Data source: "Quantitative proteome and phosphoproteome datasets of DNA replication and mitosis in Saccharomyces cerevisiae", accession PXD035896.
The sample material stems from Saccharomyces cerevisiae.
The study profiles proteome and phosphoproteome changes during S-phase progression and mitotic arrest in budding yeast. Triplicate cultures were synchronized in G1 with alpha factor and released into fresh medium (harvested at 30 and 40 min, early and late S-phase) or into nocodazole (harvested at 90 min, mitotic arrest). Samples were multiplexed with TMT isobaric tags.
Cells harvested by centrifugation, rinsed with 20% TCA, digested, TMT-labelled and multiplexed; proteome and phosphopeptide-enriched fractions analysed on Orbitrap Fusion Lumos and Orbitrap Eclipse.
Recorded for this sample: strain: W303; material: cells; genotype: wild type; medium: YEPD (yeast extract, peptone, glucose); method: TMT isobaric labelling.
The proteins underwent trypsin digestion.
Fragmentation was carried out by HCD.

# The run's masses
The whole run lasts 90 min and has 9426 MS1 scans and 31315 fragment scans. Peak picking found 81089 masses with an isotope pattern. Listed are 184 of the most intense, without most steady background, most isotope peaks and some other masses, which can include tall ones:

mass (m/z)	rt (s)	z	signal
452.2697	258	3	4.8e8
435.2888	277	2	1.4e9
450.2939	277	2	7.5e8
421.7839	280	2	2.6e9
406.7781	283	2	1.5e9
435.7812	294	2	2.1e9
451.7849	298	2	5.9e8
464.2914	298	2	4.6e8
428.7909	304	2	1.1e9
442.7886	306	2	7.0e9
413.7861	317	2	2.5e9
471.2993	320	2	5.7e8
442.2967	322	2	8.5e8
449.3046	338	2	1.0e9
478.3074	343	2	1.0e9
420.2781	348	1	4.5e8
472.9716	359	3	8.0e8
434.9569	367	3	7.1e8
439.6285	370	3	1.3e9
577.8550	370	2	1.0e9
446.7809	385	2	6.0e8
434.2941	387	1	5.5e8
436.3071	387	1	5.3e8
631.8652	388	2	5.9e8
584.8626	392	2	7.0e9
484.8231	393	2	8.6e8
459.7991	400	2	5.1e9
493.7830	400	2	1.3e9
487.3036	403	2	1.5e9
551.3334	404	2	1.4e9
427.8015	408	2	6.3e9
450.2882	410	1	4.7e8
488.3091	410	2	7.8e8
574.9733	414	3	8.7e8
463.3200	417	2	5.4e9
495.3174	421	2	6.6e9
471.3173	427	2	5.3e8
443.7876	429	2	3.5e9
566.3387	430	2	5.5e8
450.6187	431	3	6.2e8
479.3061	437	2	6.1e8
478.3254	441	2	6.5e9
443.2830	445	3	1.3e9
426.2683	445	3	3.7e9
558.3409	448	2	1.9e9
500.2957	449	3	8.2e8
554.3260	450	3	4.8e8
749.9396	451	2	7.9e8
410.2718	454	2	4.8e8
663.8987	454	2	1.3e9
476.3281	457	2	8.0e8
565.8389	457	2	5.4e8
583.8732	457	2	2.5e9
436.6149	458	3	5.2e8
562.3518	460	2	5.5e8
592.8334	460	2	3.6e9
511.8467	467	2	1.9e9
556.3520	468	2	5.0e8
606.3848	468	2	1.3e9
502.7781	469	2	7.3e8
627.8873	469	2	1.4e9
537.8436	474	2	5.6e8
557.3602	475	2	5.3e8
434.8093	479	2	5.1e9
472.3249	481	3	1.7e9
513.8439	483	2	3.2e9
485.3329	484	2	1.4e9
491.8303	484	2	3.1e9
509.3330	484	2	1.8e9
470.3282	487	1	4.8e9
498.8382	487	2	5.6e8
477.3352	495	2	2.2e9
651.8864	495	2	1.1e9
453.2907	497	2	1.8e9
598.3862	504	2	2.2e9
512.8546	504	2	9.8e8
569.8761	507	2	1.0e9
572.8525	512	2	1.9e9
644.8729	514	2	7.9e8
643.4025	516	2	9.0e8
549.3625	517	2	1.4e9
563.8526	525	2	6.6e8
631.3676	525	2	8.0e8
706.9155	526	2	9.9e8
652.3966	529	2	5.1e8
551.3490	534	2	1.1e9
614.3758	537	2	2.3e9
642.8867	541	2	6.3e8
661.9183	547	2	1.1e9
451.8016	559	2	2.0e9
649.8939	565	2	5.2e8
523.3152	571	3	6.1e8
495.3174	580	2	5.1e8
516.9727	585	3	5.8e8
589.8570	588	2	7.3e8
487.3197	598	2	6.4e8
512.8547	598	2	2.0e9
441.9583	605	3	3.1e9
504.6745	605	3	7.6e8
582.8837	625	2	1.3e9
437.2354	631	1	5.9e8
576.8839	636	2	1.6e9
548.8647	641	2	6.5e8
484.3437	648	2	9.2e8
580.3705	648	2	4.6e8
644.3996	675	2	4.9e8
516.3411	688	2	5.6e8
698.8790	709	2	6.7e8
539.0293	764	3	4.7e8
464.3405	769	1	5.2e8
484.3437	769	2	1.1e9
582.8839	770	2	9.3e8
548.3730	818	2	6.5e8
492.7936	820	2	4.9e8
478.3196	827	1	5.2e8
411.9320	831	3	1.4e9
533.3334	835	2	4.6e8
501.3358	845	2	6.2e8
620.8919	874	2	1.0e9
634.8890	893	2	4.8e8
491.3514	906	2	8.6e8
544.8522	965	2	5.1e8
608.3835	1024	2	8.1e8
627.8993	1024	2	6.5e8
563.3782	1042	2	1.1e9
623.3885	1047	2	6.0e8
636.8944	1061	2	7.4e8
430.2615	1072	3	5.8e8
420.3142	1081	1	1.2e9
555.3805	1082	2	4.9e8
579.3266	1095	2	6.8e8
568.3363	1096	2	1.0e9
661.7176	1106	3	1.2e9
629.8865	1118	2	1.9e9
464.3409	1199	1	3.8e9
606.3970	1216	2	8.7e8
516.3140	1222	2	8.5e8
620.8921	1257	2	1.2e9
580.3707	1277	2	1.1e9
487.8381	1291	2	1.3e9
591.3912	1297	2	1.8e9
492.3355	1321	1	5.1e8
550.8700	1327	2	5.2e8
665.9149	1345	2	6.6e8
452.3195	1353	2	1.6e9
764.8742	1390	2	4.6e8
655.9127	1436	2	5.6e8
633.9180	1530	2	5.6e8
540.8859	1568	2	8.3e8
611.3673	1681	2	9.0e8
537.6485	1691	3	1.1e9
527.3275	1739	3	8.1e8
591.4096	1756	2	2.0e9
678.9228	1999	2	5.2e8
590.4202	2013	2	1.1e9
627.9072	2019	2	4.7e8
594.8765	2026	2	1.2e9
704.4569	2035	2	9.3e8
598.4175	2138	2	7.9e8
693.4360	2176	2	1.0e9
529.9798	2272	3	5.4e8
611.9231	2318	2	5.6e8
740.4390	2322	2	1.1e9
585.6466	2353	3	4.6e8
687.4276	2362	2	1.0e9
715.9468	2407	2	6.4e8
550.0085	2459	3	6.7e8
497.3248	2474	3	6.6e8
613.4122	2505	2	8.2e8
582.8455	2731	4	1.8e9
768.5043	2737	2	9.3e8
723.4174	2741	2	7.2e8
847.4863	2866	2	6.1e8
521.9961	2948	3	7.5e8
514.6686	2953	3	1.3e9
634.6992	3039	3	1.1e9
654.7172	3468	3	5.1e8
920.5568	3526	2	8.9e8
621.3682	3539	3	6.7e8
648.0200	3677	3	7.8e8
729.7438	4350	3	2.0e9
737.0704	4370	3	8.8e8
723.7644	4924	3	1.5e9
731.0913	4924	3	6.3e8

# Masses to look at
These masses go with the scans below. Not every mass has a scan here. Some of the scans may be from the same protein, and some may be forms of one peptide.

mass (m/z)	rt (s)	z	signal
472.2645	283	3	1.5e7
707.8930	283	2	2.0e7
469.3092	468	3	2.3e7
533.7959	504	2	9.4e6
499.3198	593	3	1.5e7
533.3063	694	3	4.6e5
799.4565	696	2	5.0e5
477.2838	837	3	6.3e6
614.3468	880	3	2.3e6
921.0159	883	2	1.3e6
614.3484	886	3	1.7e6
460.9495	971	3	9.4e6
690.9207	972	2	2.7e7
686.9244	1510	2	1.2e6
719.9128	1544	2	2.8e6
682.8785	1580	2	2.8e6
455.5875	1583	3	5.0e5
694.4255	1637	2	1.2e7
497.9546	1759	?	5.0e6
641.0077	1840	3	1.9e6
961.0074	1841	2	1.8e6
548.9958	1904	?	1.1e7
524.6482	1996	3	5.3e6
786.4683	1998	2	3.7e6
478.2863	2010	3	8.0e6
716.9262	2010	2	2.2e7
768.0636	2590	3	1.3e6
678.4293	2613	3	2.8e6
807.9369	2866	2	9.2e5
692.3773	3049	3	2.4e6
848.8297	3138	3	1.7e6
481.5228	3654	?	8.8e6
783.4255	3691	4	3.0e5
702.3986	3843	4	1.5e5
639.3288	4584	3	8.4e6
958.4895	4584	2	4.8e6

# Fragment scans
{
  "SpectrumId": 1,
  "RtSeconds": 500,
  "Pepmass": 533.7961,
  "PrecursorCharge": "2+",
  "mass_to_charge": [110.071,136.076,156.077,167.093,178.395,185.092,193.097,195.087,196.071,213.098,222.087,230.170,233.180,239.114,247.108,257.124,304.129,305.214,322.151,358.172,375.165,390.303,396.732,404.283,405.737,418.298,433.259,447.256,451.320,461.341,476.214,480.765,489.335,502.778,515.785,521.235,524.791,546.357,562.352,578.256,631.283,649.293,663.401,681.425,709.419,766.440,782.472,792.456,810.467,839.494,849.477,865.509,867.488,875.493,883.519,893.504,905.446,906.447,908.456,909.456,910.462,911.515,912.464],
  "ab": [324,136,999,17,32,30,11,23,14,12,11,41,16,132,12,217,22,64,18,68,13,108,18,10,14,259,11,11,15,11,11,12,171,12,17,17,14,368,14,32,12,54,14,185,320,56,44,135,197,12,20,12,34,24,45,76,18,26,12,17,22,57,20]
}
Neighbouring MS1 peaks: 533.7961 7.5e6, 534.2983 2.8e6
Assigned peaks:
156.077 → y1 +H
257.124 → y2 +T
358.172 → y3 +T
521.235 → y4 +Y
578.256 → y5 +G
649.293 → y6 +A
418.298 → b1 +(+304.21)-I
489.335 → b2 +A
546.357 → b3 +G
709.419 → b4 +Y
810.467 → b5 +T
911.515 → b6 +T
239.114 → y2-H2O
631.283 → y6-H2O
792.456 → b5-H2O
893.504 → b6-H2O
390.303 → a1
461.341 → a2
681.425 → a4
782.472 → a5
883.519 → a6
524.791 → p-H2O 2+
110.071 → immonium H
136.076 → immonium Y
305.214 → intact tag
Putative peptide: (+304.21)-IAGYTTH (prob. 0.99)
Source protein: Small ribosomal subunit protein eS17B (RPS17B, P14127) (or a close relative)

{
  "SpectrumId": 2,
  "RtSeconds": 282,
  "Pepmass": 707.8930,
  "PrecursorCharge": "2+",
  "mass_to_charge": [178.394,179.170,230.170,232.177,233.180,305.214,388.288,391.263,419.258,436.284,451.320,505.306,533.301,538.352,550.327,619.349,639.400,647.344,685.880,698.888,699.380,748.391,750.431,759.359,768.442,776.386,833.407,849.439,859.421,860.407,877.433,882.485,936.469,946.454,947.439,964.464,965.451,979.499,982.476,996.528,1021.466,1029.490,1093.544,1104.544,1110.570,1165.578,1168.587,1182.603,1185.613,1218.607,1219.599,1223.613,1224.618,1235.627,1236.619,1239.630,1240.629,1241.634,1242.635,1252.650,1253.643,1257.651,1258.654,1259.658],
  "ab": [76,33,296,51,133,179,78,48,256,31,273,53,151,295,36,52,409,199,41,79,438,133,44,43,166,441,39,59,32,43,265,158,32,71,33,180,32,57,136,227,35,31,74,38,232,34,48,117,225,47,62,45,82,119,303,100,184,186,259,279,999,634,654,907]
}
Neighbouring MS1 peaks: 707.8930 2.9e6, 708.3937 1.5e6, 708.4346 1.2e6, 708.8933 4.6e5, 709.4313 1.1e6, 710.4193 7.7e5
Assigned peaks:
451.320 → y1 +K(+304.21)
538.352 → y2 +S
639.400 → y3 +T
768.442 → y4 +E
882.485 → y5 +N
996.528 → y6 +N
419.258 → b1 +(+304.21)-N
533.301 → b2 +N
647.344 → b3 +N
776.386 → b4 +E
877.433 → b5 +T
964.464 → b6 +S
750.431 → y4-H2O
979.499 → y6-NH3
759.359 → b4-NH3
859.421 → b5-H2O
860.407 → b5-NH3
946.454 → b6-H2O
947.439 → b6-NH3
391.263 → a1
505.306 → a2
619.349 → a3
748.391 → a4
849.439 → a5
936.469 → a6
698.888 → p-H2O 2+
699.380 → p-NH3 2+
305.214 → intact tag
Putative peptide: (+304.21)-NNNETSK(+304.21) (prob. 0.99)
Source protein: Nucleoporin NSP1 (NSP1, P14907)

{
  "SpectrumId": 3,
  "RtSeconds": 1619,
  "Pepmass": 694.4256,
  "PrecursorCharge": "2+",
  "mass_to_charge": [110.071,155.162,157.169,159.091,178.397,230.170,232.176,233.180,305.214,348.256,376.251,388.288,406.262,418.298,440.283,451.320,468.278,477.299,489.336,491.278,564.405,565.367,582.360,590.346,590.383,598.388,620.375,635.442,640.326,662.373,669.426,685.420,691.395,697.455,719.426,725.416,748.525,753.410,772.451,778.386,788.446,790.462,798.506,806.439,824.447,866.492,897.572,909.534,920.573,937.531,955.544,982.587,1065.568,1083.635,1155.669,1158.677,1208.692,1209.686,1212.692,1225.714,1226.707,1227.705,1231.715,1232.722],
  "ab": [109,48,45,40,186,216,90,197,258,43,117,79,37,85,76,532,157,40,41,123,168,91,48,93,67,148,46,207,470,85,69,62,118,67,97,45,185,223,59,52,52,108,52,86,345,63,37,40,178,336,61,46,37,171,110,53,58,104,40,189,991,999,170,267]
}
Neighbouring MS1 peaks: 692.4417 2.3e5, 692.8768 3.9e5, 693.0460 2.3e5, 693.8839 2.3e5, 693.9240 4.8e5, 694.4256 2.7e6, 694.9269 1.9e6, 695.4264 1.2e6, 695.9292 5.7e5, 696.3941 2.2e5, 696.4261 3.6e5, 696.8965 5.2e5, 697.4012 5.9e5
Assigned peaks:
451.320 → y1 +K(+304.21)
564.405 → y2 +L
635.442 → y3 +A
748.525 → y4 +I
920.573 → y6 +GD
468.278 → b1 +(+304.21)-Y
640.326 → b3 +GD
753.410 → b4 +I
824.447 → b5 +A
937.531 → b6 +L
806.439 → b5-H2O
440.283 → a1
725.416 → a4
909.534 → a6
685.420 → p-H2O 2+
305.214 → intact tag
Putative peptide: (+304.21)-YGDIALK(+304.21) (prob. 0.60)
Source protein: Protein SRN2 (SRN2, Q99176), if the peptide is right

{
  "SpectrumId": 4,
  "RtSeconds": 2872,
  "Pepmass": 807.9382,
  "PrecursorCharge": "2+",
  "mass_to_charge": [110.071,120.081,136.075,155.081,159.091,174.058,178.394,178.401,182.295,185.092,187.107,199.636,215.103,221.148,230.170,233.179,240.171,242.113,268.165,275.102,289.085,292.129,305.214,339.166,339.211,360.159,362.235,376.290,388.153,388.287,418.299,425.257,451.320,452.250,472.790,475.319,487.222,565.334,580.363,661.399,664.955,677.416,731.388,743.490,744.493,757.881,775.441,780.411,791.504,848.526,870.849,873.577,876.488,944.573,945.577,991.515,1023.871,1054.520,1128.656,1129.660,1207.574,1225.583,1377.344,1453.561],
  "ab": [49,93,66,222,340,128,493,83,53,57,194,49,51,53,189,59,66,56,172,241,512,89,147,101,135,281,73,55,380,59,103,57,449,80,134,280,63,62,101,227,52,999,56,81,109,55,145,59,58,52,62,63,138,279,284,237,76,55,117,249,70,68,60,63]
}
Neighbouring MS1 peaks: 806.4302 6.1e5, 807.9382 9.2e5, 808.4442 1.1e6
Assigned peaks:
451.320 → y1 +K(+304.21)
580.363 → y2 +E
677.416 → y3 +P
944.573 → y6 +PGL
472.790 → y6 2+
1128.656 → y8 +PS
174.058 → b1 +(+42.01)-M
289.085 → b2 +D
388.153 → b3 +V
487.222 → b4 +V
360.159 → a3
242.113 → int. SPG
268.165 → int. PGL
339.166 → int. PSPG
452.250 → int. PSPGL
305.214 → intact tag
945.577 → y6 isotope
Putative peptide: (+42.01)-MDVVPSPGLPEK(+304.21) (prob. 0.90)
Source protein: Protein SRN2 (SRN2, Q99176)

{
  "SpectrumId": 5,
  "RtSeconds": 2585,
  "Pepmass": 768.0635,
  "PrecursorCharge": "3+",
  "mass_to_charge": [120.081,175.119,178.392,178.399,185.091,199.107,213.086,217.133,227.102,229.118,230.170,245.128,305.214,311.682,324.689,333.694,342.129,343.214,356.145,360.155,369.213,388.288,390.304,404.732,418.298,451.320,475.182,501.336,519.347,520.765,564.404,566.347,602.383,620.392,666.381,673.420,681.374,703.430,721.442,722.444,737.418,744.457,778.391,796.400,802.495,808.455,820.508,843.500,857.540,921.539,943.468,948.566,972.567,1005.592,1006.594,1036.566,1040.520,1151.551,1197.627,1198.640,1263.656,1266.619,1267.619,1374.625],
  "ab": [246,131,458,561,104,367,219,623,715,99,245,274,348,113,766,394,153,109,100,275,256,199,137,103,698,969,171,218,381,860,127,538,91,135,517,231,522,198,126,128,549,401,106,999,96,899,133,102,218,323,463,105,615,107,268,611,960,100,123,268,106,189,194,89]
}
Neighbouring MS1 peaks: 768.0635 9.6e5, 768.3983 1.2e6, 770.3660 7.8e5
Assigned peaks:
451.320 → y1 +K(+304.21)
566.347 → y2 +D
681.374 → y3 +D
796.400 → y4 +D
943.468 → y5 +F
1040.520 → y6 +P
520.765 → y6 2+
1266.619 → y8 +PE
418.298 → b1 +(+304.21)-I
519.347 → b2 +T
666.381 → b3 +M(+15.99)
737.418 → b4 +A
808.455 → b5 +A
921.539 → b6 +I
1036.566 → b7 +D
778.391 → y4-H2O
1151.551 → y7-H2O
501.336 → b2-H2O
602.383 → b3-CH4SO
673.420 → b4-CH4SO
744.457 → b5-CH4SO
857.540 → b6-CH4SO
972.567 → b7-CH4SO
390.304 → a1
185.091 → int. DP-CO
199.107 → int. PE-CO
213.086 → int. DP
217.133 → int. PF-CO
227.102 → int. PE
229.118 → int. ID
245.128 → int. PF
342.129 → int. DPE
360.155 → int. PFD
475.182 → int. PFDD
120.081 → immonium F
305.214 → intact tag
1267.619 → y8 isotope
Putative peptide: (+304.21)-ITM(+15.99)AAIDPEPFDDDK(+304.21) (prob. 0.99)
Source protein: FK506-binding protein 4 (FPR4, Q06205)

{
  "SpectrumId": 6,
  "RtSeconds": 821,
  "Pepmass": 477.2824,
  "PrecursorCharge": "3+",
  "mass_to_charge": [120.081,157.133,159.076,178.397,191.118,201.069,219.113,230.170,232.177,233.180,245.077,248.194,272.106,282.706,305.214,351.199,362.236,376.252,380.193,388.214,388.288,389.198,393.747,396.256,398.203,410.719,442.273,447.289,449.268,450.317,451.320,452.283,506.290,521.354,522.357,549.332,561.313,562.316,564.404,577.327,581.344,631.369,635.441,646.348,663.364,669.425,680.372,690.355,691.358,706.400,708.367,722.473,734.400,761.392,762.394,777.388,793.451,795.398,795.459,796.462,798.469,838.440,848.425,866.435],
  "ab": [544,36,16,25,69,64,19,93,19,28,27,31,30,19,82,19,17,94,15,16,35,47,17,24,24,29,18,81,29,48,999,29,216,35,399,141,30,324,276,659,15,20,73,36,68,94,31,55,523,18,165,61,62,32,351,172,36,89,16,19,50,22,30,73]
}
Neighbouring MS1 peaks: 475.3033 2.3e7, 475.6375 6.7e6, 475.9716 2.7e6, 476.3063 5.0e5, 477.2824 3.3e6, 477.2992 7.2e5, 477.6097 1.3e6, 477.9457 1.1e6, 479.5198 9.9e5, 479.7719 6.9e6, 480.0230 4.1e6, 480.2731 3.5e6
Assigned peaks:
451.320 → y1 +K(+304.21)
564.404 → y2 +I
282.706 → y2 2+
635.441 → y3 +A
722.473 → y4 +S
362.236 → b1 +(+304.21)-G
449.268 → b2 +S
506.290 → b3 +G
577.327 → b4 +A
708.367 → b5 +M
795.398 → b6 +S
866.435 → b7 +A
690.355 → b5-H2O
777.388 → b6-H2O
848.425 → b7-H2O
549.332 → a4
680.372 → a5
838.440 → a7
159.076 → int. SA
305.214 → intact tag
Putative peptide: (+304.21)-GSGAMSAIK(+304.21) (prob. 0.99)
Source protein: Mitochondrial import inner membrane translocase subunit TIM17 (TIM17, P39515)

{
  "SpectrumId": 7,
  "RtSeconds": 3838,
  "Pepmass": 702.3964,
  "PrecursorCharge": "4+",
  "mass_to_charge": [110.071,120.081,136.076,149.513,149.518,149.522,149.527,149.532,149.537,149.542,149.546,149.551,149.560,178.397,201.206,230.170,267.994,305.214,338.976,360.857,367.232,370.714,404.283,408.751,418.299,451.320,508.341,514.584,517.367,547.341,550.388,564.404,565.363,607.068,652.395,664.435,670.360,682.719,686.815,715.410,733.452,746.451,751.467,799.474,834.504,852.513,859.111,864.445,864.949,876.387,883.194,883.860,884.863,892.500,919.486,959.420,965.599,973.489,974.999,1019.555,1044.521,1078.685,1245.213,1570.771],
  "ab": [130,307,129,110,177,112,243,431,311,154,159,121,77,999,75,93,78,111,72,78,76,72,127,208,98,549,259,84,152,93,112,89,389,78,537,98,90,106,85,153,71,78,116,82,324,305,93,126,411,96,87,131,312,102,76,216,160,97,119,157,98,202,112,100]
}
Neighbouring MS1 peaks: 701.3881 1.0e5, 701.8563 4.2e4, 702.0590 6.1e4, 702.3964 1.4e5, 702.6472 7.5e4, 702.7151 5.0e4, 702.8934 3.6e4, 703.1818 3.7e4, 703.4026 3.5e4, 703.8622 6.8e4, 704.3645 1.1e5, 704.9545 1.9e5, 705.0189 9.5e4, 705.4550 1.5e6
Assigned peaks:
451.320 → y1 +K(+304.21)
508.341 → y2 +G
565.363 → y3 +G
652.395 → y4 +S
864.445 → y14 2+
404.283 → b1 +(+304.21)-V
517.367 → b2 +L
664.435 → b3 +F
751.467 → b4 +S
852.513 → b5 +T
965.599 → b6 +L
1078.685 → b7 +L
367.232 → y5-H2O 2+
733.452 → b4-H2O
834.504 → b5-H2O
110.071 → immonium H
120.081 → immonium F
305.214 → intact tag
864.949 → y14 2+ isotope
Putative peptide: (+304.21)-VLFSTLLPPSHVDNETVSGGK(+304.21) isolated at M+1 (prob. 0.98)
Source protein: DUB-associated factor 1 (DUF1, Q99247)

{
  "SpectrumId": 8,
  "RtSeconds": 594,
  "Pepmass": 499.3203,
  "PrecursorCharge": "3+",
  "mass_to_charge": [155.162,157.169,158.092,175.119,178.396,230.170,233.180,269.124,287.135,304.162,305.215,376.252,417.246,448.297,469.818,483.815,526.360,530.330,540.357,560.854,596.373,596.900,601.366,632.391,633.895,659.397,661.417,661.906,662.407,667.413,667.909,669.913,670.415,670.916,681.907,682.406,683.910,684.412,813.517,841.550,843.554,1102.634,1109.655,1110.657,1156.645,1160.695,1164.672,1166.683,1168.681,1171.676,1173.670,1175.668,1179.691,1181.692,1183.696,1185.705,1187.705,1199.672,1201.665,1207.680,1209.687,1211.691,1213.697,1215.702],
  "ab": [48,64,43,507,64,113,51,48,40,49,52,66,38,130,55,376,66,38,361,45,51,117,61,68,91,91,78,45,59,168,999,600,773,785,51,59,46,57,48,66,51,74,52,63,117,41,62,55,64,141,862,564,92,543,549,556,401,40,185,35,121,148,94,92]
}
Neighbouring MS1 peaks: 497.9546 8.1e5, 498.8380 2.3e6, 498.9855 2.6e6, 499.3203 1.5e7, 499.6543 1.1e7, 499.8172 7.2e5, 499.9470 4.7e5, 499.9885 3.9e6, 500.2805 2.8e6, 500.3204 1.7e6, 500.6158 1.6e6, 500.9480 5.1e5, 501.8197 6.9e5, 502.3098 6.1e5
Assigned peaks:
175.119 → y1 +R
304.162 → y2 +E
417.246 → y3 +I
530.330 → y4 +L
601.366 → y5 +A
560.854 → y7 2+ +SK(+304.21)
376.252 → b1 +(+304.21)-A
448.297 → b3 2+ +SK(+304.21)
483.815 → b4 2+ +A
540.357 → b5 2+ +L
596.900 → b6 2+ +I
661.417 → b7 2+ +E
158.092 → y1-NH3
287.135 → y2-NH3
305.215 → intact tag
Putative peptide: (+304.21)-ASK(+304.21)ALIER (prob. 0.99)
Source protein: Small ribosomal subunit protein eS17B (RPS17B, P14127) (or a close relative)

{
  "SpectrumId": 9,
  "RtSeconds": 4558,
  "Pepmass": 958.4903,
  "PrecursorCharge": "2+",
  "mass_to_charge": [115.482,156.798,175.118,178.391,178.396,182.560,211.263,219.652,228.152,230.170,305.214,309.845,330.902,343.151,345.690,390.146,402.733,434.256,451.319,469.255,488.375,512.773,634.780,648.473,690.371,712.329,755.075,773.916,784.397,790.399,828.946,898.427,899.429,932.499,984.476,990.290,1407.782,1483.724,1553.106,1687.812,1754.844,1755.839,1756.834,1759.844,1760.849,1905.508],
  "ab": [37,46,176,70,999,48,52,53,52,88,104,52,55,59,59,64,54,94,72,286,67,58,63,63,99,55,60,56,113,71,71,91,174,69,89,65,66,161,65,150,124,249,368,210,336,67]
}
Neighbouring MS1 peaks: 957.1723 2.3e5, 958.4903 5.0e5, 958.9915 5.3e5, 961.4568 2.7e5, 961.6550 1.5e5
Assigned peaks:
175.118 → y1 +R
469.255 → y3 +FF
784.397 → y6 +LSD
984.476 → y8 +AE
434.256 → b1 +(+304.21)-E
690.371 → b3 +QQ
932.499 → b5 +LE
305.214 → intact tag
Putative peptide: (+304.21)-EQQLEAELSDFFR (prob. 0.99)
Source protein: Small ribosomal subunit protein uS2m (MRP4, P32902)

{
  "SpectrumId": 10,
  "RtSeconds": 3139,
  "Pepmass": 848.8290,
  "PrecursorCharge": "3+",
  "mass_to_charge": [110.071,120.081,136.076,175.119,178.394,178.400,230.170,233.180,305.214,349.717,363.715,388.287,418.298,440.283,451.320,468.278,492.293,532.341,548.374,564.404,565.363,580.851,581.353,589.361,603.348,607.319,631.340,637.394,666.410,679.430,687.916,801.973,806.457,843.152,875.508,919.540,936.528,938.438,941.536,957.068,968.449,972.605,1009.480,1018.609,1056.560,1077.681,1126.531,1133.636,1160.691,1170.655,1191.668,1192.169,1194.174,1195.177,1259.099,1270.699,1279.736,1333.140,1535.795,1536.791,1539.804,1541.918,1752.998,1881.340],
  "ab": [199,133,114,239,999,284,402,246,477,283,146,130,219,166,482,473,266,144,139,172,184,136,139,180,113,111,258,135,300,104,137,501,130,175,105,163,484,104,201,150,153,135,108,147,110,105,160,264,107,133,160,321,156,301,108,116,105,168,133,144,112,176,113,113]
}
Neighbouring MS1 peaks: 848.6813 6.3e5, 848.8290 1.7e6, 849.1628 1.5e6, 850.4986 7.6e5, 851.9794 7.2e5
Assigned peaks:
451.320 → y1 +K(+304.21)
565.363 → y2 +N
666.410 → y3 +T
941.536 → y5 +FQ
1056.560 → y6 +D
1270.699 → y8 +TL
957.068 → y11 2+ +PK(+304.21)L
468.278 → b1 +(+304.21)-Y
631.340 → b2 +Y
1160.691 → b4 +PK(+304.21)
580.851 → b4 2+
637.394 → b5 2+ +L
687.916 → b6 2+ +T
801.973 → b8 2+ +LD
875.508 → b9 2+ +F
440.283 → a1
603.348 → a2
972.605 → int. PK(+304.21)LTLD
120.081 → immonium F
136.076 → immonium Y
305.214 → intact tag
581.353 → b4 2+ isotope
Putative peptide: (+304.21)-YYPK(+304.21)LTLDFQTNK(+304.21) isolated at M+1 (prob. 0.99)
Source protein: Small ribosomal subunit protein eS17B (RPS17B, P14127) (or a close relative)

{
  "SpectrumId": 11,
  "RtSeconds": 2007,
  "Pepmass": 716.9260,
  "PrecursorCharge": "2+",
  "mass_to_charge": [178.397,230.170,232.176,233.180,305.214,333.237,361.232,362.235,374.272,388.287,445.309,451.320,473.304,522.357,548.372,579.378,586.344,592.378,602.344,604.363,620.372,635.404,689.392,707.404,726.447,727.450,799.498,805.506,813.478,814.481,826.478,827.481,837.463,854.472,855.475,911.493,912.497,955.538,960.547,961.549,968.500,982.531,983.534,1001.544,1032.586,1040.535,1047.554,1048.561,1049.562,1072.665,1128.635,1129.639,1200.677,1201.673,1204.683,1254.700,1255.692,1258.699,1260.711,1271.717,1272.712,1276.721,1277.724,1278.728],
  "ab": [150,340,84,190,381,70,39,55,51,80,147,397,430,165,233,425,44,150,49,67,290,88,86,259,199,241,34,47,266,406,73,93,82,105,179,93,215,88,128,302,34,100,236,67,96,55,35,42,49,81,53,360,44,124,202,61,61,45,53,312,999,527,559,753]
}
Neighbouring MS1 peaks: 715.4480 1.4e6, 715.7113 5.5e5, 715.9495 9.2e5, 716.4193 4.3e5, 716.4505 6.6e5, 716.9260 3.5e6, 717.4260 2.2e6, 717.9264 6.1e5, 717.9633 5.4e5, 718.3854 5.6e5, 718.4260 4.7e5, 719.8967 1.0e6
Assigned peaks:
451.320 → y1 +K(+304.21)
522.357 → y2 +A
579.378 → y3 +G
726.447 → y4 +F
813.478 → y5 +S
960.547 → y6 +F
473.304 → b2 +(+304.21)-PA
620.372 → b3 +F
707.404 → b4 +S
854.472 → b5 +F
911.493 → b6 +G
982.531 → b7 +A
689.392 → b4-H2O
374.272 → a1
445.309 → a2
592.378 → a3
826.478 → a5
305.214 → intact tag
Putative peptide: (+304.21)-PAFSFGAK(+304.21) (prob. 0.99)
Source protein: Nucleoporin NSP1 (NSP1, P14907)

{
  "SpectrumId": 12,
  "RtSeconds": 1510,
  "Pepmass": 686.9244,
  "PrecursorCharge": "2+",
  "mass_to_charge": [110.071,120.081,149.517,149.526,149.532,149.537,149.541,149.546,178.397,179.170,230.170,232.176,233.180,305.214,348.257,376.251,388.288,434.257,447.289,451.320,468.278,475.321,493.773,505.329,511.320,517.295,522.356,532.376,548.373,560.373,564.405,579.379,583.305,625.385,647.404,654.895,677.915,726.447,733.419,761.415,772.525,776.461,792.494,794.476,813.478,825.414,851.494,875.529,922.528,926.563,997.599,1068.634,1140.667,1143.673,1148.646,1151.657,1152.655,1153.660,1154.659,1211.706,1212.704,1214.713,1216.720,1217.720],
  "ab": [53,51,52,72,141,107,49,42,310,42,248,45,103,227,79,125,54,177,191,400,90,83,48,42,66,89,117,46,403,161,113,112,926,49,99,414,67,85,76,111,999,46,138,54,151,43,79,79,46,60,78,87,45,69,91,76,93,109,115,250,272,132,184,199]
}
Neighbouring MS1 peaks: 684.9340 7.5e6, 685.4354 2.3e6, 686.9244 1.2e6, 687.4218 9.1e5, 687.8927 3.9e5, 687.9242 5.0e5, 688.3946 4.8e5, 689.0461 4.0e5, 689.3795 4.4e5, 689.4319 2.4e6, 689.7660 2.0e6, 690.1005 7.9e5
Assigned peaks:
451.320 → y1 +K(+304.21)
522.356 → y2 +A
579.379 → y3 +G
726.447 → y4 +F
813.478 → y5 +S
926.563 → y6 +I
997.599 → y7 +A
376.251 → b1 +(+304.21)-A
447.289 → b2 +A
560.373 → b3 +I
647.404 → b4 +S
794.476 → b5 +F
851.494 → b6 +G
922.528 → b7 +A
505.329 → y2-NH3
776.461 → b5-H2O
348.257 → a1
532.376 → a3
677.915 → p-H2O 2+
120.081 → immonium F
305.214 → intact tag
Putative peptide: (+304.21)-AAISFGAK(+304.21) (prob. 0.99)
Source protein: Nucleoporin NSP1 (NSP1, P14907)

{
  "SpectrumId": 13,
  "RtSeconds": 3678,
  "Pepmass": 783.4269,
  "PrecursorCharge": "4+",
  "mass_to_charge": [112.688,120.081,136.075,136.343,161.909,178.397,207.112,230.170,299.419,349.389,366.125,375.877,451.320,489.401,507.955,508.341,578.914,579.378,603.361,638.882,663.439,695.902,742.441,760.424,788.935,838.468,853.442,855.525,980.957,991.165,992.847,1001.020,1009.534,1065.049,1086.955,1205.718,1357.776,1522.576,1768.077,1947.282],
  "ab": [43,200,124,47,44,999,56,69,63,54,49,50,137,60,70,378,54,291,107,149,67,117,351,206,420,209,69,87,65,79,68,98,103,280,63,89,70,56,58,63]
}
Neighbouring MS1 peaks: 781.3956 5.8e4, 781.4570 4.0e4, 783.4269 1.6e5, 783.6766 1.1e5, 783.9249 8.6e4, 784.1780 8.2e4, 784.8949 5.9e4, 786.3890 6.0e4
Assigned peaks:
451.320 → y1 +K(+304.21)
508.341 → y2 +G
579.378 → y3 +A
742.441 → y4 +Y
855.525 → y5 +I
1205.718 → b7
603.361 → b7 2+
638.882 → b8 2+ +A
695.902 → b9 2+ +N
760.424 → b10 2+ +E
788.935 → b11 2+ +G
1001.020 → b15 2+
1065.049 → b16 2+ +Q
120.081 → immonium F
136.075 → immonium Y
Putative peptide: (+304.21)-LREEIFIANEGEHTGQFIYAGK(+304.21) (prob. 0.75)

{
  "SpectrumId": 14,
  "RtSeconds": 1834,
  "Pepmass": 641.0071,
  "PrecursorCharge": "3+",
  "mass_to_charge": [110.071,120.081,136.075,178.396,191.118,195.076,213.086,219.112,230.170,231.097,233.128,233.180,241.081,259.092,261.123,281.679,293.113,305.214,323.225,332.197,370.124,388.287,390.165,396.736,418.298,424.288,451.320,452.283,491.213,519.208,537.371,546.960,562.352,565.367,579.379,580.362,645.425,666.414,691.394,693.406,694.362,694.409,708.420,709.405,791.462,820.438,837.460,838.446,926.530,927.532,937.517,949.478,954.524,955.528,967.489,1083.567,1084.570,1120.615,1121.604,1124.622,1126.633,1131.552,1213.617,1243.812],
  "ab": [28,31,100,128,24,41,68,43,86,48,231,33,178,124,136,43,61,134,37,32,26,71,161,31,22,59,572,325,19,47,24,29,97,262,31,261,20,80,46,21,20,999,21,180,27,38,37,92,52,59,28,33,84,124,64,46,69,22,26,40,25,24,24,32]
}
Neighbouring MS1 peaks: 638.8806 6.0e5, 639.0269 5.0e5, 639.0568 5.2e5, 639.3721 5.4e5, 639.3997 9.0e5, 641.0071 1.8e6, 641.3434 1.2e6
Assigned peaks:
451.320 → y1 +K(+304.21)
580.362 → y2 +E
709.405 → y3 +E
838.446 → y4 +E
967.489 → y5 +E
452.283 → b1 +(+304.21)-F
565.367 → b2 +I
694.409 → b3 +E
791.462 → b4 +P
954.524 → b5 +Y
1083.567 → b6 +E
562.352 → y2-H2O
281.679 → y2-H2O 2+
691.394 → y3-H2O
820.438 → y4-H2O
949.478 → y5-H2O
424.288 → a1
537.371 → a2
666.414 → a3
926.530 → a5
231.097 → int. EE-CO
233.128 → int. PY-CO
241.081 → int. EE-H2O
259.092 → int. EE
261.123 → int. PY
293.113 → int. YE
390.165 → int. EPY
519.208 → int. EPYE
120.081 → immonium F
136.075 → immonium Y
305.214 → intact tag
927.532 → a5 isotope
Putative peptide: (+304.21)-FIEPYEEEEK(+304.21) (prob. 0.99)
Source protein: Serine palmitoyltransferase 1 (LCB1, P25045)

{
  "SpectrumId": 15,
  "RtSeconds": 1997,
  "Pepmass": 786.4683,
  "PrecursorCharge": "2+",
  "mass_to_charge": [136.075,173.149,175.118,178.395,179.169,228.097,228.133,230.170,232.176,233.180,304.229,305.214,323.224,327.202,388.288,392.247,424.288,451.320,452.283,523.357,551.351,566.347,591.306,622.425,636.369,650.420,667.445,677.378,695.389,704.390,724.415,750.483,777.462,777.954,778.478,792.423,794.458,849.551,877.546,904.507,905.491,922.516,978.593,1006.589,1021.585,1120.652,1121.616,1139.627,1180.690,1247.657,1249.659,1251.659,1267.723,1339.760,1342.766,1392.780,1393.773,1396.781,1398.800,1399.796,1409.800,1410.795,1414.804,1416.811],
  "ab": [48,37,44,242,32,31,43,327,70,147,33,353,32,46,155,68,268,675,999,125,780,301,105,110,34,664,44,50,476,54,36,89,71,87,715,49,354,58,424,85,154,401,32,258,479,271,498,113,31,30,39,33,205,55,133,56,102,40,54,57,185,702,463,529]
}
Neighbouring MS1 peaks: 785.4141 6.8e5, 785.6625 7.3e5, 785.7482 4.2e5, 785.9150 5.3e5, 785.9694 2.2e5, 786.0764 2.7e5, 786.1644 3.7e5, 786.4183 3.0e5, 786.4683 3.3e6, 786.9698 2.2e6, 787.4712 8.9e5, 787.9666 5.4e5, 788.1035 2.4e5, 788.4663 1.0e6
Assigned peaks:
451.320 → y1 +K(+304.21)
566.347 → y2 +D
695.389 → y3 +E
794.458 → y4 +V
922.516 → y5 +Q
1021.585 → y6 +V
1120.652 → y7 +V
452.283 → b1 +(+304.21)-F
551.351 → b2 +V
650.420 → b3 +V
778.478 → b4 +Q
877.546 → b5 +V
1006.589 → b6 +E
1121.616 → b7 +D
677.378 → y3-H2O
904.507 → y5-H2O
905.491 → y5-NH3
424.288 → a1
523.357 → a2
622.425 → a3
750.483 → a4
849.551 → a5
978.593 → a6
777.462 → p-H2O 2+
777.954 → p-NH3 2+
228.133 → int. VQ
327.202 → int. VVQ
305.214 → intact tag
Putative peptide: (+304.21)-FVVQVEDK(+304.21) (prob. 0.99)
Source protein: Protein MPE1 (MPE1, P35728)

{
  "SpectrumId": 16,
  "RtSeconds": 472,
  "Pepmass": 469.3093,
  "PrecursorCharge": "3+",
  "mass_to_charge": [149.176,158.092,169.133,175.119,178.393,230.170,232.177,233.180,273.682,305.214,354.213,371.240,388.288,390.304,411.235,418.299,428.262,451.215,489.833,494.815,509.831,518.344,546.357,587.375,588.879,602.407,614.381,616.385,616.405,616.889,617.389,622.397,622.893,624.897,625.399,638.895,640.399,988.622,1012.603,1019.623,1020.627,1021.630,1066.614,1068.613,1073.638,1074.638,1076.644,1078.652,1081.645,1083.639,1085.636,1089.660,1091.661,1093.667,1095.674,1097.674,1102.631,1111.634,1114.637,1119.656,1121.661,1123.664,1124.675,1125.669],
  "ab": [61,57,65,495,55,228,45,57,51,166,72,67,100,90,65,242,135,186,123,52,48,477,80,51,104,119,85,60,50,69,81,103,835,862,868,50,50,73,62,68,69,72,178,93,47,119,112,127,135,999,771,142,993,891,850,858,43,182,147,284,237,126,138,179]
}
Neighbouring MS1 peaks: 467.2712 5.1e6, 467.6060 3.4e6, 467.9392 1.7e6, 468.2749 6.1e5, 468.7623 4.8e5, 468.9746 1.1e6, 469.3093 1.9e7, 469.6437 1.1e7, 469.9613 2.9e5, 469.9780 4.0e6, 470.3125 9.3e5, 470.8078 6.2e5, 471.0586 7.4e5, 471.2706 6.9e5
Assigned peaks:
175.119 → y1 +R
371.240 → y3 +PV
428.262 → y4 +G
988.622 → y6 +QK(+304.21)
494.815 → y6 2+
418.299 → b1 +(+304.21)-I
546.357 → b2 +Q
489.833 → b3 2+ +K(+304.21)
518.344 → b4 2+ +G
616.405 → b6 2+ +PV
158.092 → y1-NH3
354.213 → y3-NH3
411.235 → y4-NH3
509.831 → b4-NH3 2+
390.304 → a1
305.214 → intact tag
Putative peptide: (+304.21)-IQK(+304.21)GPVR (prob. 0.90)
Source protein: Small ribosomal subunit protein eS17B (RPS17B, P14127) (or a close relative)

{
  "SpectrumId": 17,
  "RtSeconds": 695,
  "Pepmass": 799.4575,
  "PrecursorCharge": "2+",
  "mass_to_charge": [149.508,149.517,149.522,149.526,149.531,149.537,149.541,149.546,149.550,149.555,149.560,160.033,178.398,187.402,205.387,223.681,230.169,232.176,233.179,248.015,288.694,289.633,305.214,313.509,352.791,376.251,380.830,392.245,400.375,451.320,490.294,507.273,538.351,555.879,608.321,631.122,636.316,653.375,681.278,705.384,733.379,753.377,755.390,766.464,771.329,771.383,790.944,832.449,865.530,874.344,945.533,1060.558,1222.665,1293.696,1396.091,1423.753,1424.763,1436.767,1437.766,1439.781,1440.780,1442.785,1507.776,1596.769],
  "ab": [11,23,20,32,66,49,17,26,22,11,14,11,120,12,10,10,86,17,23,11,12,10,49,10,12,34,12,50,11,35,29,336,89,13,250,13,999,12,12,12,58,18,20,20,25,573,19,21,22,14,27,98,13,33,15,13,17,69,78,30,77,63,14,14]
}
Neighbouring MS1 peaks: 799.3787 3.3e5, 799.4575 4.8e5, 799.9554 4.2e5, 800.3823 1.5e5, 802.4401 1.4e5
Assigned peaks:
451.320 → y1 +K(+304.21)
538.351 → y2 +S
653.375 → y3 +D
766.464 → y4 +L
865.530 → y5 +V
1222.665 → y9
376.251 → b1 +(+304.21)-A
490.294 → b2 +N
733.379 → b5 +GGE
832.449 → b6 +V
945.533 → b7 +L
1060.558 → b8 +D
705.384 → a5
790.944 → p-NH3 2+
305.214 → intact tag
Putative peptide: (+304.21)-ANGGEVLDSK(+304.21) (prob. 0.90)
Source protein: DNA-binding protein RAP1 (RAP1, P11938)

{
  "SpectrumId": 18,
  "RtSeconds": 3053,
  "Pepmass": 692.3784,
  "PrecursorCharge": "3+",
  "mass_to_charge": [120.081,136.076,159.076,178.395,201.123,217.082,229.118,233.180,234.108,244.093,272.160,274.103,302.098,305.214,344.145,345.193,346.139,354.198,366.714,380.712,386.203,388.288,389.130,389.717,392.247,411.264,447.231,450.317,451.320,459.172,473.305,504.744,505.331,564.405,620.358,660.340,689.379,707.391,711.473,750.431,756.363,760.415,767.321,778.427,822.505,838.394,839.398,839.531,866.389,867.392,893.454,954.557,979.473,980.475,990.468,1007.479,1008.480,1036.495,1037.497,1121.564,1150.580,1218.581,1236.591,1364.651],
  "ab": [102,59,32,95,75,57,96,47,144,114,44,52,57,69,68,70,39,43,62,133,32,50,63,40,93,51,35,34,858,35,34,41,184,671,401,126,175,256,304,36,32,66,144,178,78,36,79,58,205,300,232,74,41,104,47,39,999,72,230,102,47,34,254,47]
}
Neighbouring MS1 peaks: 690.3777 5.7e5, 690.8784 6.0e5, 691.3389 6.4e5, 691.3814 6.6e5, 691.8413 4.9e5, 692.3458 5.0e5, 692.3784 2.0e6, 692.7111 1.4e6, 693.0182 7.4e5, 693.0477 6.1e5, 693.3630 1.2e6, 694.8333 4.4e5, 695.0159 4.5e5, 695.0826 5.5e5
Assigned peaks:
451.320 → y1 +K(+304.21)
564.405 → y2 +I
711.473 → y3 +F
839.531 → y4 +Q
954.557 → y5 +D
392.247 → b1 +(+304.21)-S
505.331 → b2 +I
620.358 → b3 +D
707.391 → b4 +S
778.427 → b5 +A
893.454 → b6 +D
1008.480 → b7 +D
1121.564 → b8 +L
1236.591 → b9 +D
1364.651 → b10 +Q
822.505 → y4-NH3
689.379 → b4-H2O
760.415 → b5-H2O
990.468 → b7-H2O
1218.581 → b9-H2O
750.431 → a5
159.076 → int. SA
201.123 → int. ID-CO
229.118 → int. ID
244.093 → int. DQ
274.103 → int. DSA
302.098 → int. ADD
344.145 → int. DDL
389.130 → int. DSAD
459.172 → int. DDLD
120.081 → immonium F
305.214 → intact tag
Putative peptide: (+304.21)-SIDSADDLDQFIK(+304.21) (prob. 0.99)
Source protein: Protein SRN2 (SRN2, Q99176)

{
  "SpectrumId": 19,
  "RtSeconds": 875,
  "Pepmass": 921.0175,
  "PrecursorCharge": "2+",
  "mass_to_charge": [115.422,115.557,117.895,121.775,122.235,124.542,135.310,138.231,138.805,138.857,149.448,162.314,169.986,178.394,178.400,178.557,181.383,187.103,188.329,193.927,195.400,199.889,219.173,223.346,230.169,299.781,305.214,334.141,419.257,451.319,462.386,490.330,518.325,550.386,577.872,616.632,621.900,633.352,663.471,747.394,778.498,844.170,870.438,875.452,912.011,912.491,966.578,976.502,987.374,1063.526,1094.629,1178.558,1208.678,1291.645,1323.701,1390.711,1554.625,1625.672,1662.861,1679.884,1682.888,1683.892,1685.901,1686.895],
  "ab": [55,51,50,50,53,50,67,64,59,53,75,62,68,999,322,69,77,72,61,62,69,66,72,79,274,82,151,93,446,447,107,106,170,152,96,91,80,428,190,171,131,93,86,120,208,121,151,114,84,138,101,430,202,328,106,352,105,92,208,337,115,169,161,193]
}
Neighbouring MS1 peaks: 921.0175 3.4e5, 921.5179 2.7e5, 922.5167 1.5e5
Assigned peaks:
451.319 → y1 +K(+304.21)
550.386 → y2 +V
663.471 → y3 +L
778.498 → y4 +D
966.578 → y6 +TS
1094.629 → y7 +Q
1208.678 → y8 +N
1323.701 → y9 +D
419.257 → b1 +(+304.21)-N
518.325 → b2 +V
633.352 → b3 +D
747.394 → b4 +N
875.452 → b5 +Q
976.502 → b6 +T
1063.526 → b7 +S
1178.558 → b8 +D
1291.645 → b9 +L
1390.711 → b10 +V
490.330 → a2
912.011 → p-H2O 2+
305.214 → intact tag
Putative peptide: (+304.21)-NVDNQTSDLVK(+304.21) (prob. 0.99)
Source protein: Small ribosomal subunit protein eS17B (RPS17B, P14127) (or a close relative)

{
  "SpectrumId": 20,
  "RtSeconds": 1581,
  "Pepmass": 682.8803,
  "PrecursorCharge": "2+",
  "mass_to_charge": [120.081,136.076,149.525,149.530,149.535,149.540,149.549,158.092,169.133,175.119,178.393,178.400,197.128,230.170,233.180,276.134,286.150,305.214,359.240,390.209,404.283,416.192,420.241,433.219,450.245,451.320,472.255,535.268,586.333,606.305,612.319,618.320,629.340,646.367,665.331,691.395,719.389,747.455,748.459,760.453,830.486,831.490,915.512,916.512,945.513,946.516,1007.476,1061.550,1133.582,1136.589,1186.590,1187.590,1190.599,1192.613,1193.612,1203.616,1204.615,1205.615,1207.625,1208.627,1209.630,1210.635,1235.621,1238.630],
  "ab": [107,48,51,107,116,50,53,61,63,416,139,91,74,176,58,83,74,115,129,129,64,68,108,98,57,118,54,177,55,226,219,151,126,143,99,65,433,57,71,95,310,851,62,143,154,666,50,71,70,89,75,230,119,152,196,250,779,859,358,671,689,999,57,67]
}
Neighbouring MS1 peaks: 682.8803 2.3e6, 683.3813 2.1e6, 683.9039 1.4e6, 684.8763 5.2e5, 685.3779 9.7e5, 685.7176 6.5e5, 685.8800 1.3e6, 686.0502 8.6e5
Assigned peaks:
175.119 → y1 +R
450.245 → y3 +FQ
646.367 → y5 +PV
830.486 → y7 +AL
945.513 → y8 +D
420.241 → b1 +(+304.21)-D
535.268 → b2 +D
606.305 → b3 +A
719.389 → b4 +L
915.512 → b6 +PV
158.092 → y1-NH3
286.150 → y2-NH3
433.219 → y3-NH3
629.340 → y5-NH3
691.395 → a4
472.255 → int. PVFQ
120.081 → immonium F
305.214 → intact tag
Putative peptide: (+304.21)-DDALPVFQR (prob. 0.99)
Source protein: Protein LTV1 (LTV1, P34078)

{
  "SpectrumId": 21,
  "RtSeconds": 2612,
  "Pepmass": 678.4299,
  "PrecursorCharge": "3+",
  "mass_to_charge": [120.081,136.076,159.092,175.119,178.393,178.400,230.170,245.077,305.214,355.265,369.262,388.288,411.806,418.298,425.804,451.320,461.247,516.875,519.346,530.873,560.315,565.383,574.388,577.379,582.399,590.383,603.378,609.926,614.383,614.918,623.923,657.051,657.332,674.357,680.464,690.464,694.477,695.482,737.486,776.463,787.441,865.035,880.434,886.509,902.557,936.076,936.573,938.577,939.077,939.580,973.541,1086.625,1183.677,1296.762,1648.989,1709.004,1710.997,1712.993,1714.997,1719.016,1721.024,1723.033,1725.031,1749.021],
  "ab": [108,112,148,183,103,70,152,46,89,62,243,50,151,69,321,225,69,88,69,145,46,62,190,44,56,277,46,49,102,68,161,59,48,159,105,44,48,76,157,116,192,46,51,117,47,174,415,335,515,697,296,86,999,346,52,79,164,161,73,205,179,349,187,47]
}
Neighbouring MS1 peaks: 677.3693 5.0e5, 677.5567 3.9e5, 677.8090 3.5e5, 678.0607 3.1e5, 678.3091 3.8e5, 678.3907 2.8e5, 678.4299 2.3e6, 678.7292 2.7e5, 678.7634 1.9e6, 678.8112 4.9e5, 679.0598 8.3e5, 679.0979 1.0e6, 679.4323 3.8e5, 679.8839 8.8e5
Assigned peaks:
175.119 → y1 +R
461.247 → y4 +SAQ
560.315 → y5 +V
674.357 → y6 +N
787.441 → y7 +I
886.509 → y8 +V
973.541 → y9 +S
1086.625 → y10 +L
1183.677 → y11 +P
1296.762 → y12 +L
369.262 → b1 2+ +(+304.21)-K(+304.21)
425.804 → b2 2+ +L
530.873 → b4 2+ +PL
574.388 → b5 2+ +S
623.923 → b6 2+ +V
680.464 → b7 2+ +I
737.486 → b8 2+ +N
657.332 → y6-NH3
565.383 → b5-H2O 2+
614.918 → b6-H2O 2+
305.214 → intact tag
Putative peptide: (+304.21)-K(+304.21)LPLSVINVSAQR (prob. 0.99)
Source protein: Small ribosomal subunit protein eS17B (RPS17B, P14127) (or a close relative)

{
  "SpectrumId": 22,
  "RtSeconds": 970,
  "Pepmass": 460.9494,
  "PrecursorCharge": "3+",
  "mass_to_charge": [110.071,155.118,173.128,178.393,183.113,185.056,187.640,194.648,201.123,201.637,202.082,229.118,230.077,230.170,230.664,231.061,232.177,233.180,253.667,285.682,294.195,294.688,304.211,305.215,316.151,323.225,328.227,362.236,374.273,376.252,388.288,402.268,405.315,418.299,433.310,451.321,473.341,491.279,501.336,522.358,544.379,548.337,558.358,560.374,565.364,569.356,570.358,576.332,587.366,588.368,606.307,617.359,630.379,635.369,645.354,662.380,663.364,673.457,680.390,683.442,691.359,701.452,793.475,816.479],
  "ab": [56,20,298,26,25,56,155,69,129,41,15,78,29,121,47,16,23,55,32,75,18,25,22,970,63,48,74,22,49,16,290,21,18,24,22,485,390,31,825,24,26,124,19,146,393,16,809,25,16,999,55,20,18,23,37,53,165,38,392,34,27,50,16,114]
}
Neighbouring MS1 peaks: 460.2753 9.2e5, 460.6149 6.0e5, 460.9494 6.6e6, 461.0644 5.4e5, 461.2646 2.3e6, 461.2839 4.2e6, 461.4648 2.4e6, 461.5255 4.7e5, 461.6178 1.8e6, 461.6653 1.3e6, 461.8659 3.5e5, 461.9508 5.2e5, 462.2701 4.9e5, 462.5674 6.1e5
Assigned peaks:
451.321 → y1 +K(+304.21)
565.364 → y2 +N
680.390 → y3 +D
793.475 → y4 +L
402.268 → b1 +(+304.21)-P
501.336 → b2 +V
588.368 → b3 +S
701.452 → b4 +L
816.479 → b5 +D
433.310 → y1-H2O
548.337 → y2-NH3
662.380 → y3-H2O
663.364 → y3-NH3
570.358 → b3-H2O
683.442 → b4-H2O
374.273 → a1
473.341 → a2
560.374 → a3
673.457 → a4
173.128 → int. SL-CO
183.113 → int. SL-H2O
201.123 → int. SL
202.082 → int. DN-CO
229.118 → int. LD
230.077 → int. DN
316.151 → int. SLD
305.215 → intact tag
Putative peptide: (+304.21)-PVSLDNK(+304.21) (prob. 0.99)
Source protein: Nucleoporin NSP1 (NSP1, P14907)

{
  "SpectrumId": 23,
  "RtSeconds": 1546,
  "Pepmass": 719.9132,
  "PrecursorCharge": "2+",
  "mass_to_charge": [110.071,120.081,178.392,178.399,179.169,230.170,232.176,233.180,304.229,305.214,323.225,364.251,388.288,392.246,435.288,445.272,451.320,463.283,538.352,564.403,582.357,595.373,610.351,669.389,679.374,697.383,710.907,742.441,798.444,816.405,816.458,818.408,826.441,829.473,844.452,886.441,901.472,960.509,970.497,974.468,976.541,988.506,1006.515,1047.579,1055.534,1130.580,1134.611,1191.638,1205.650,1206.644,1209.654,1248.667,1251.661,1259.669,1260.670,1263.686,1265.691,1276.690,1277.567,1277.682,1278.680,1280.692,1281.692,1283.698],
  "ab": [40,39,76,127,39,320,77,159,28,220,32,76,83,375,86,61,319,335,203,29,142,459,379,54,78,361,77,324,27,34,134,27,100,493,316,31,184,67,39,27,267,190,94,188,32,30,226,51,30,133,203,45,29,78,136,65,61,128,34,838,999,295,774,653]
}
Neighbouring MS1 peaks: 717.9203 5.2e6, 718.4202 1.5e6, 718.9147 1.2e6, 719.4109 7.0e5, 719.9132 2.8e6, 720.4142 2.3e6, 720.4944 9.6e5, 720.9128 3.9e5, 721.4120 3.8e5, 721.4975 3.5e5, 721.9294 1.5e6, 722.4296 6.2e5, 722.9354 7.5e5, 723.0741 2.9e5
Assigned peaks:
451.320 → y1 +K(+304.21)
538.352 → y2 +S
595.373 → y3 +G
742.441 → y4 +F
829.473 → y5 +S
976.541 → y6 +F
1047.579 → y7 +A
392.246 → b1 +(+304.21)-S
463.283 → b2 +A
610.351 → b3 +F
697.383 → b4 +S
844.452 → b5 +F
901.472 → b6 +G
988.506 → b7 +S
445.272 → b2-H2O
679.374 → b4-H2O
826.441 → b5-H2O
970.497 → b7-H2O
364.251 → a1
435.288 → a2
582.357 → a3
669.389 → a4
816.458 → a5
960.509 → a7
710.907 → p-H2O 2+
120.081 → immonium F
305.214 → intact tag
Putative peptide: (+304.21)-SAFSFGSK(+304.21) (prob. 0.99)
Source protein: Nucleoporin NSP1 (NSP1, P14907)

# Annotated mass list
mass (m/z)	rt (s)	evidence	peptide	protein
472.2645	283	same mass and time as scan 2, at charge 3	(+304.21)-NNNETSK(+304.21)	NSP1
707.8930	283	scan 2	(+304.21)-NNNETSK(+304.21)	NSP1
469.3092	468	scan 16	(+304.21)-IQK(+304.21)GPVR	RPS17B (or a close relative)
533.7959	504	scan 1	(+304.21)-IAGYTTH	RPS17B (or a close relative)
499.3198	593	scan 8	(+304.21)-ASK(+304.21)ALIER	RPS17B (or a close relative)
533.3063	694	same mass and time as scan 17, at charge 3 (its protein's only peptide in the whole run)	(+304.21)-ANGGEVLDSK(+304.21)	RAP1 (rests on one peptide)
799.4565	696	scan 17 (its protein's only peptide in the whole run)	(+304.21)-ANGGEVLDSK(+304.21)	RAP1 (rests on one peptide)
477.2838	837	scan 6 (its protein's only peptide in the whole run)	(+304.21)-GSGAMSAIK(+304.21)	TIM17 (rests on one peptide)
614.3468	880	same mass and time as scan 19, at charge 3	(+304.21)-NVDNQTSDLVK(+304.21)	RPS17B (or a close relative)
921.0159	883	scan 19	(+304.21)-NVDNQTSDLVK(+304.21)	RPS17B (or a close relative)
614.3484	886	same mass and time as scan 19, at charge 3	(+304.21)-NVDNQTSDLVK(+304.21)	RPS17B (or a close relative)
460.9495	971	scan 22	(+304.21)-PVSLDNK(+304.21)	NSP1
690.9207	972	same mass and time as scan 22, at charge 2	(+304.21)-PVSLDNK(+304.21)	NSP1
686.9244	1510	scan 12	(+304.21)-AAISFGAK(+304.21)	NSP1
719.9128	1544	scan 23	(+304.21)-SAFSFGSK(+304.21)	NSP1
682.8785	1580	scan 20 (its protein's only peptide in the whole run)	(+304.21)-DDALPVFQR	LTV1 (rests on one peptide)
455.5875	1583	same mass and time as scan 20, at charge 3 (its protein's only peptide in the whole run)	(+304.21)-DDALPVFQR	LTV1 (rests on one peptide)
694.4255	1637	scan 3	(+304.21)-YGDIALK(+304.21) (uncertain)	SRN2, if the peptide is right
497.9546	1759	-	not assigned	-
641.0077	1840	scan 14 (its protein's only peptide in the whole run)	(+304.21)-FIEPYEEEEK(+304.21)	LCB1 (rests on one peptide)
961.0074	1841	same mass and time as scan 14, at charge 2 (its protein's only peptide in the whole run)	(+304.21)-FIEPYEEEEK(+304.21)	LCB1 (rests on one peptide)
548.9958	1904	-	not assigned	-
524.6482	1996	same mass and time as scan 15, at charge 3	(+304.21)-FVVQVEDK(+304.21)	MPE1
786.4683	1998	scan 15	(+304.21)-FVVQVEDK(+304.21)	MPE1
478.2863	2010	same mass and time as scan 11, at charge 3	(+304.21)-PAFSFGAK(+304.21)	NSP1
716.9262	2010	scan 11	(+304.21)-PAFSFGAK(+304.21)	NSP1
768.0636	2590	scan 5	(+304.21)-ITM(+15.99)AAIDPEPFDDDK(+304.21)	FPR4
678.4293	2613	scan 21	(+304.21)-K(+304.21)LPLSVINVSAQR	RPS17B (or a close relative)
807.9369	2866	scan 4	(+42.01)-MDVVPSPGLPEK(+304.21)	SRN2
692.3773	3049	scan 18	(+304.21)-SIDSADDLDQFIK(+304.21)	SRN2
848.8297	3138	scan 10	(+304.21)-YYPK(+304.21)LTLDFQTNK(+304.21) isolated at M+1	RPS17B (or a close relative)
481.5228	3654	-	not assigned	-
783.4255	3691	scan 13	(+304.21)-LREEIFIANEGEHTGQFIYAGK(+304.21) (uncertain)	-
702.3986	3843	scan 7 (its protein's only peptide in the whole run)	(+304.21)-VLFSTLLPPSHVDNETVSGGK(+304.21) isolated at M+1	DUF1 (rests on one peptide)
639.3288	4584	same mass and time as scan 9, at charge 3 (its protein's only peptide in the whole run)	(+304.21)-EQQLEAELSDFFR	MRP4 (rests on one peptide)
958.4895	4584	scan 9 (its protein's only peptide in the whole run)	(+304.21)-EQQLEAELSDFFR	MRP4 (rests on one peptide)

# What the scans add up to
- Scans 1, 8, 10, 16, 19 and 21: 6 peptides of Small ribosomal subunit protein eS17B (RPS17B, P14127). These scans cover residues 12-32, 50-56, 61-67, 101-111 and 116-128 of its 136 residues. Each could also come from a close relative.
- Scans 2, 11, 12, 22 and 23: 5 peptides of Nucleoporin NSP1 (NSP1, P14907). These scans cover residues 301-308, 351-357, 548-555, 567-574 and 629-635 of its 823 residues.
- Scans 4 and 18: 2 peptides of Protein SRN2 (SRN2, Q99176). These scans cover residues 31-42 and 174-186 of its 213 residues. Scan 3 may belong here too.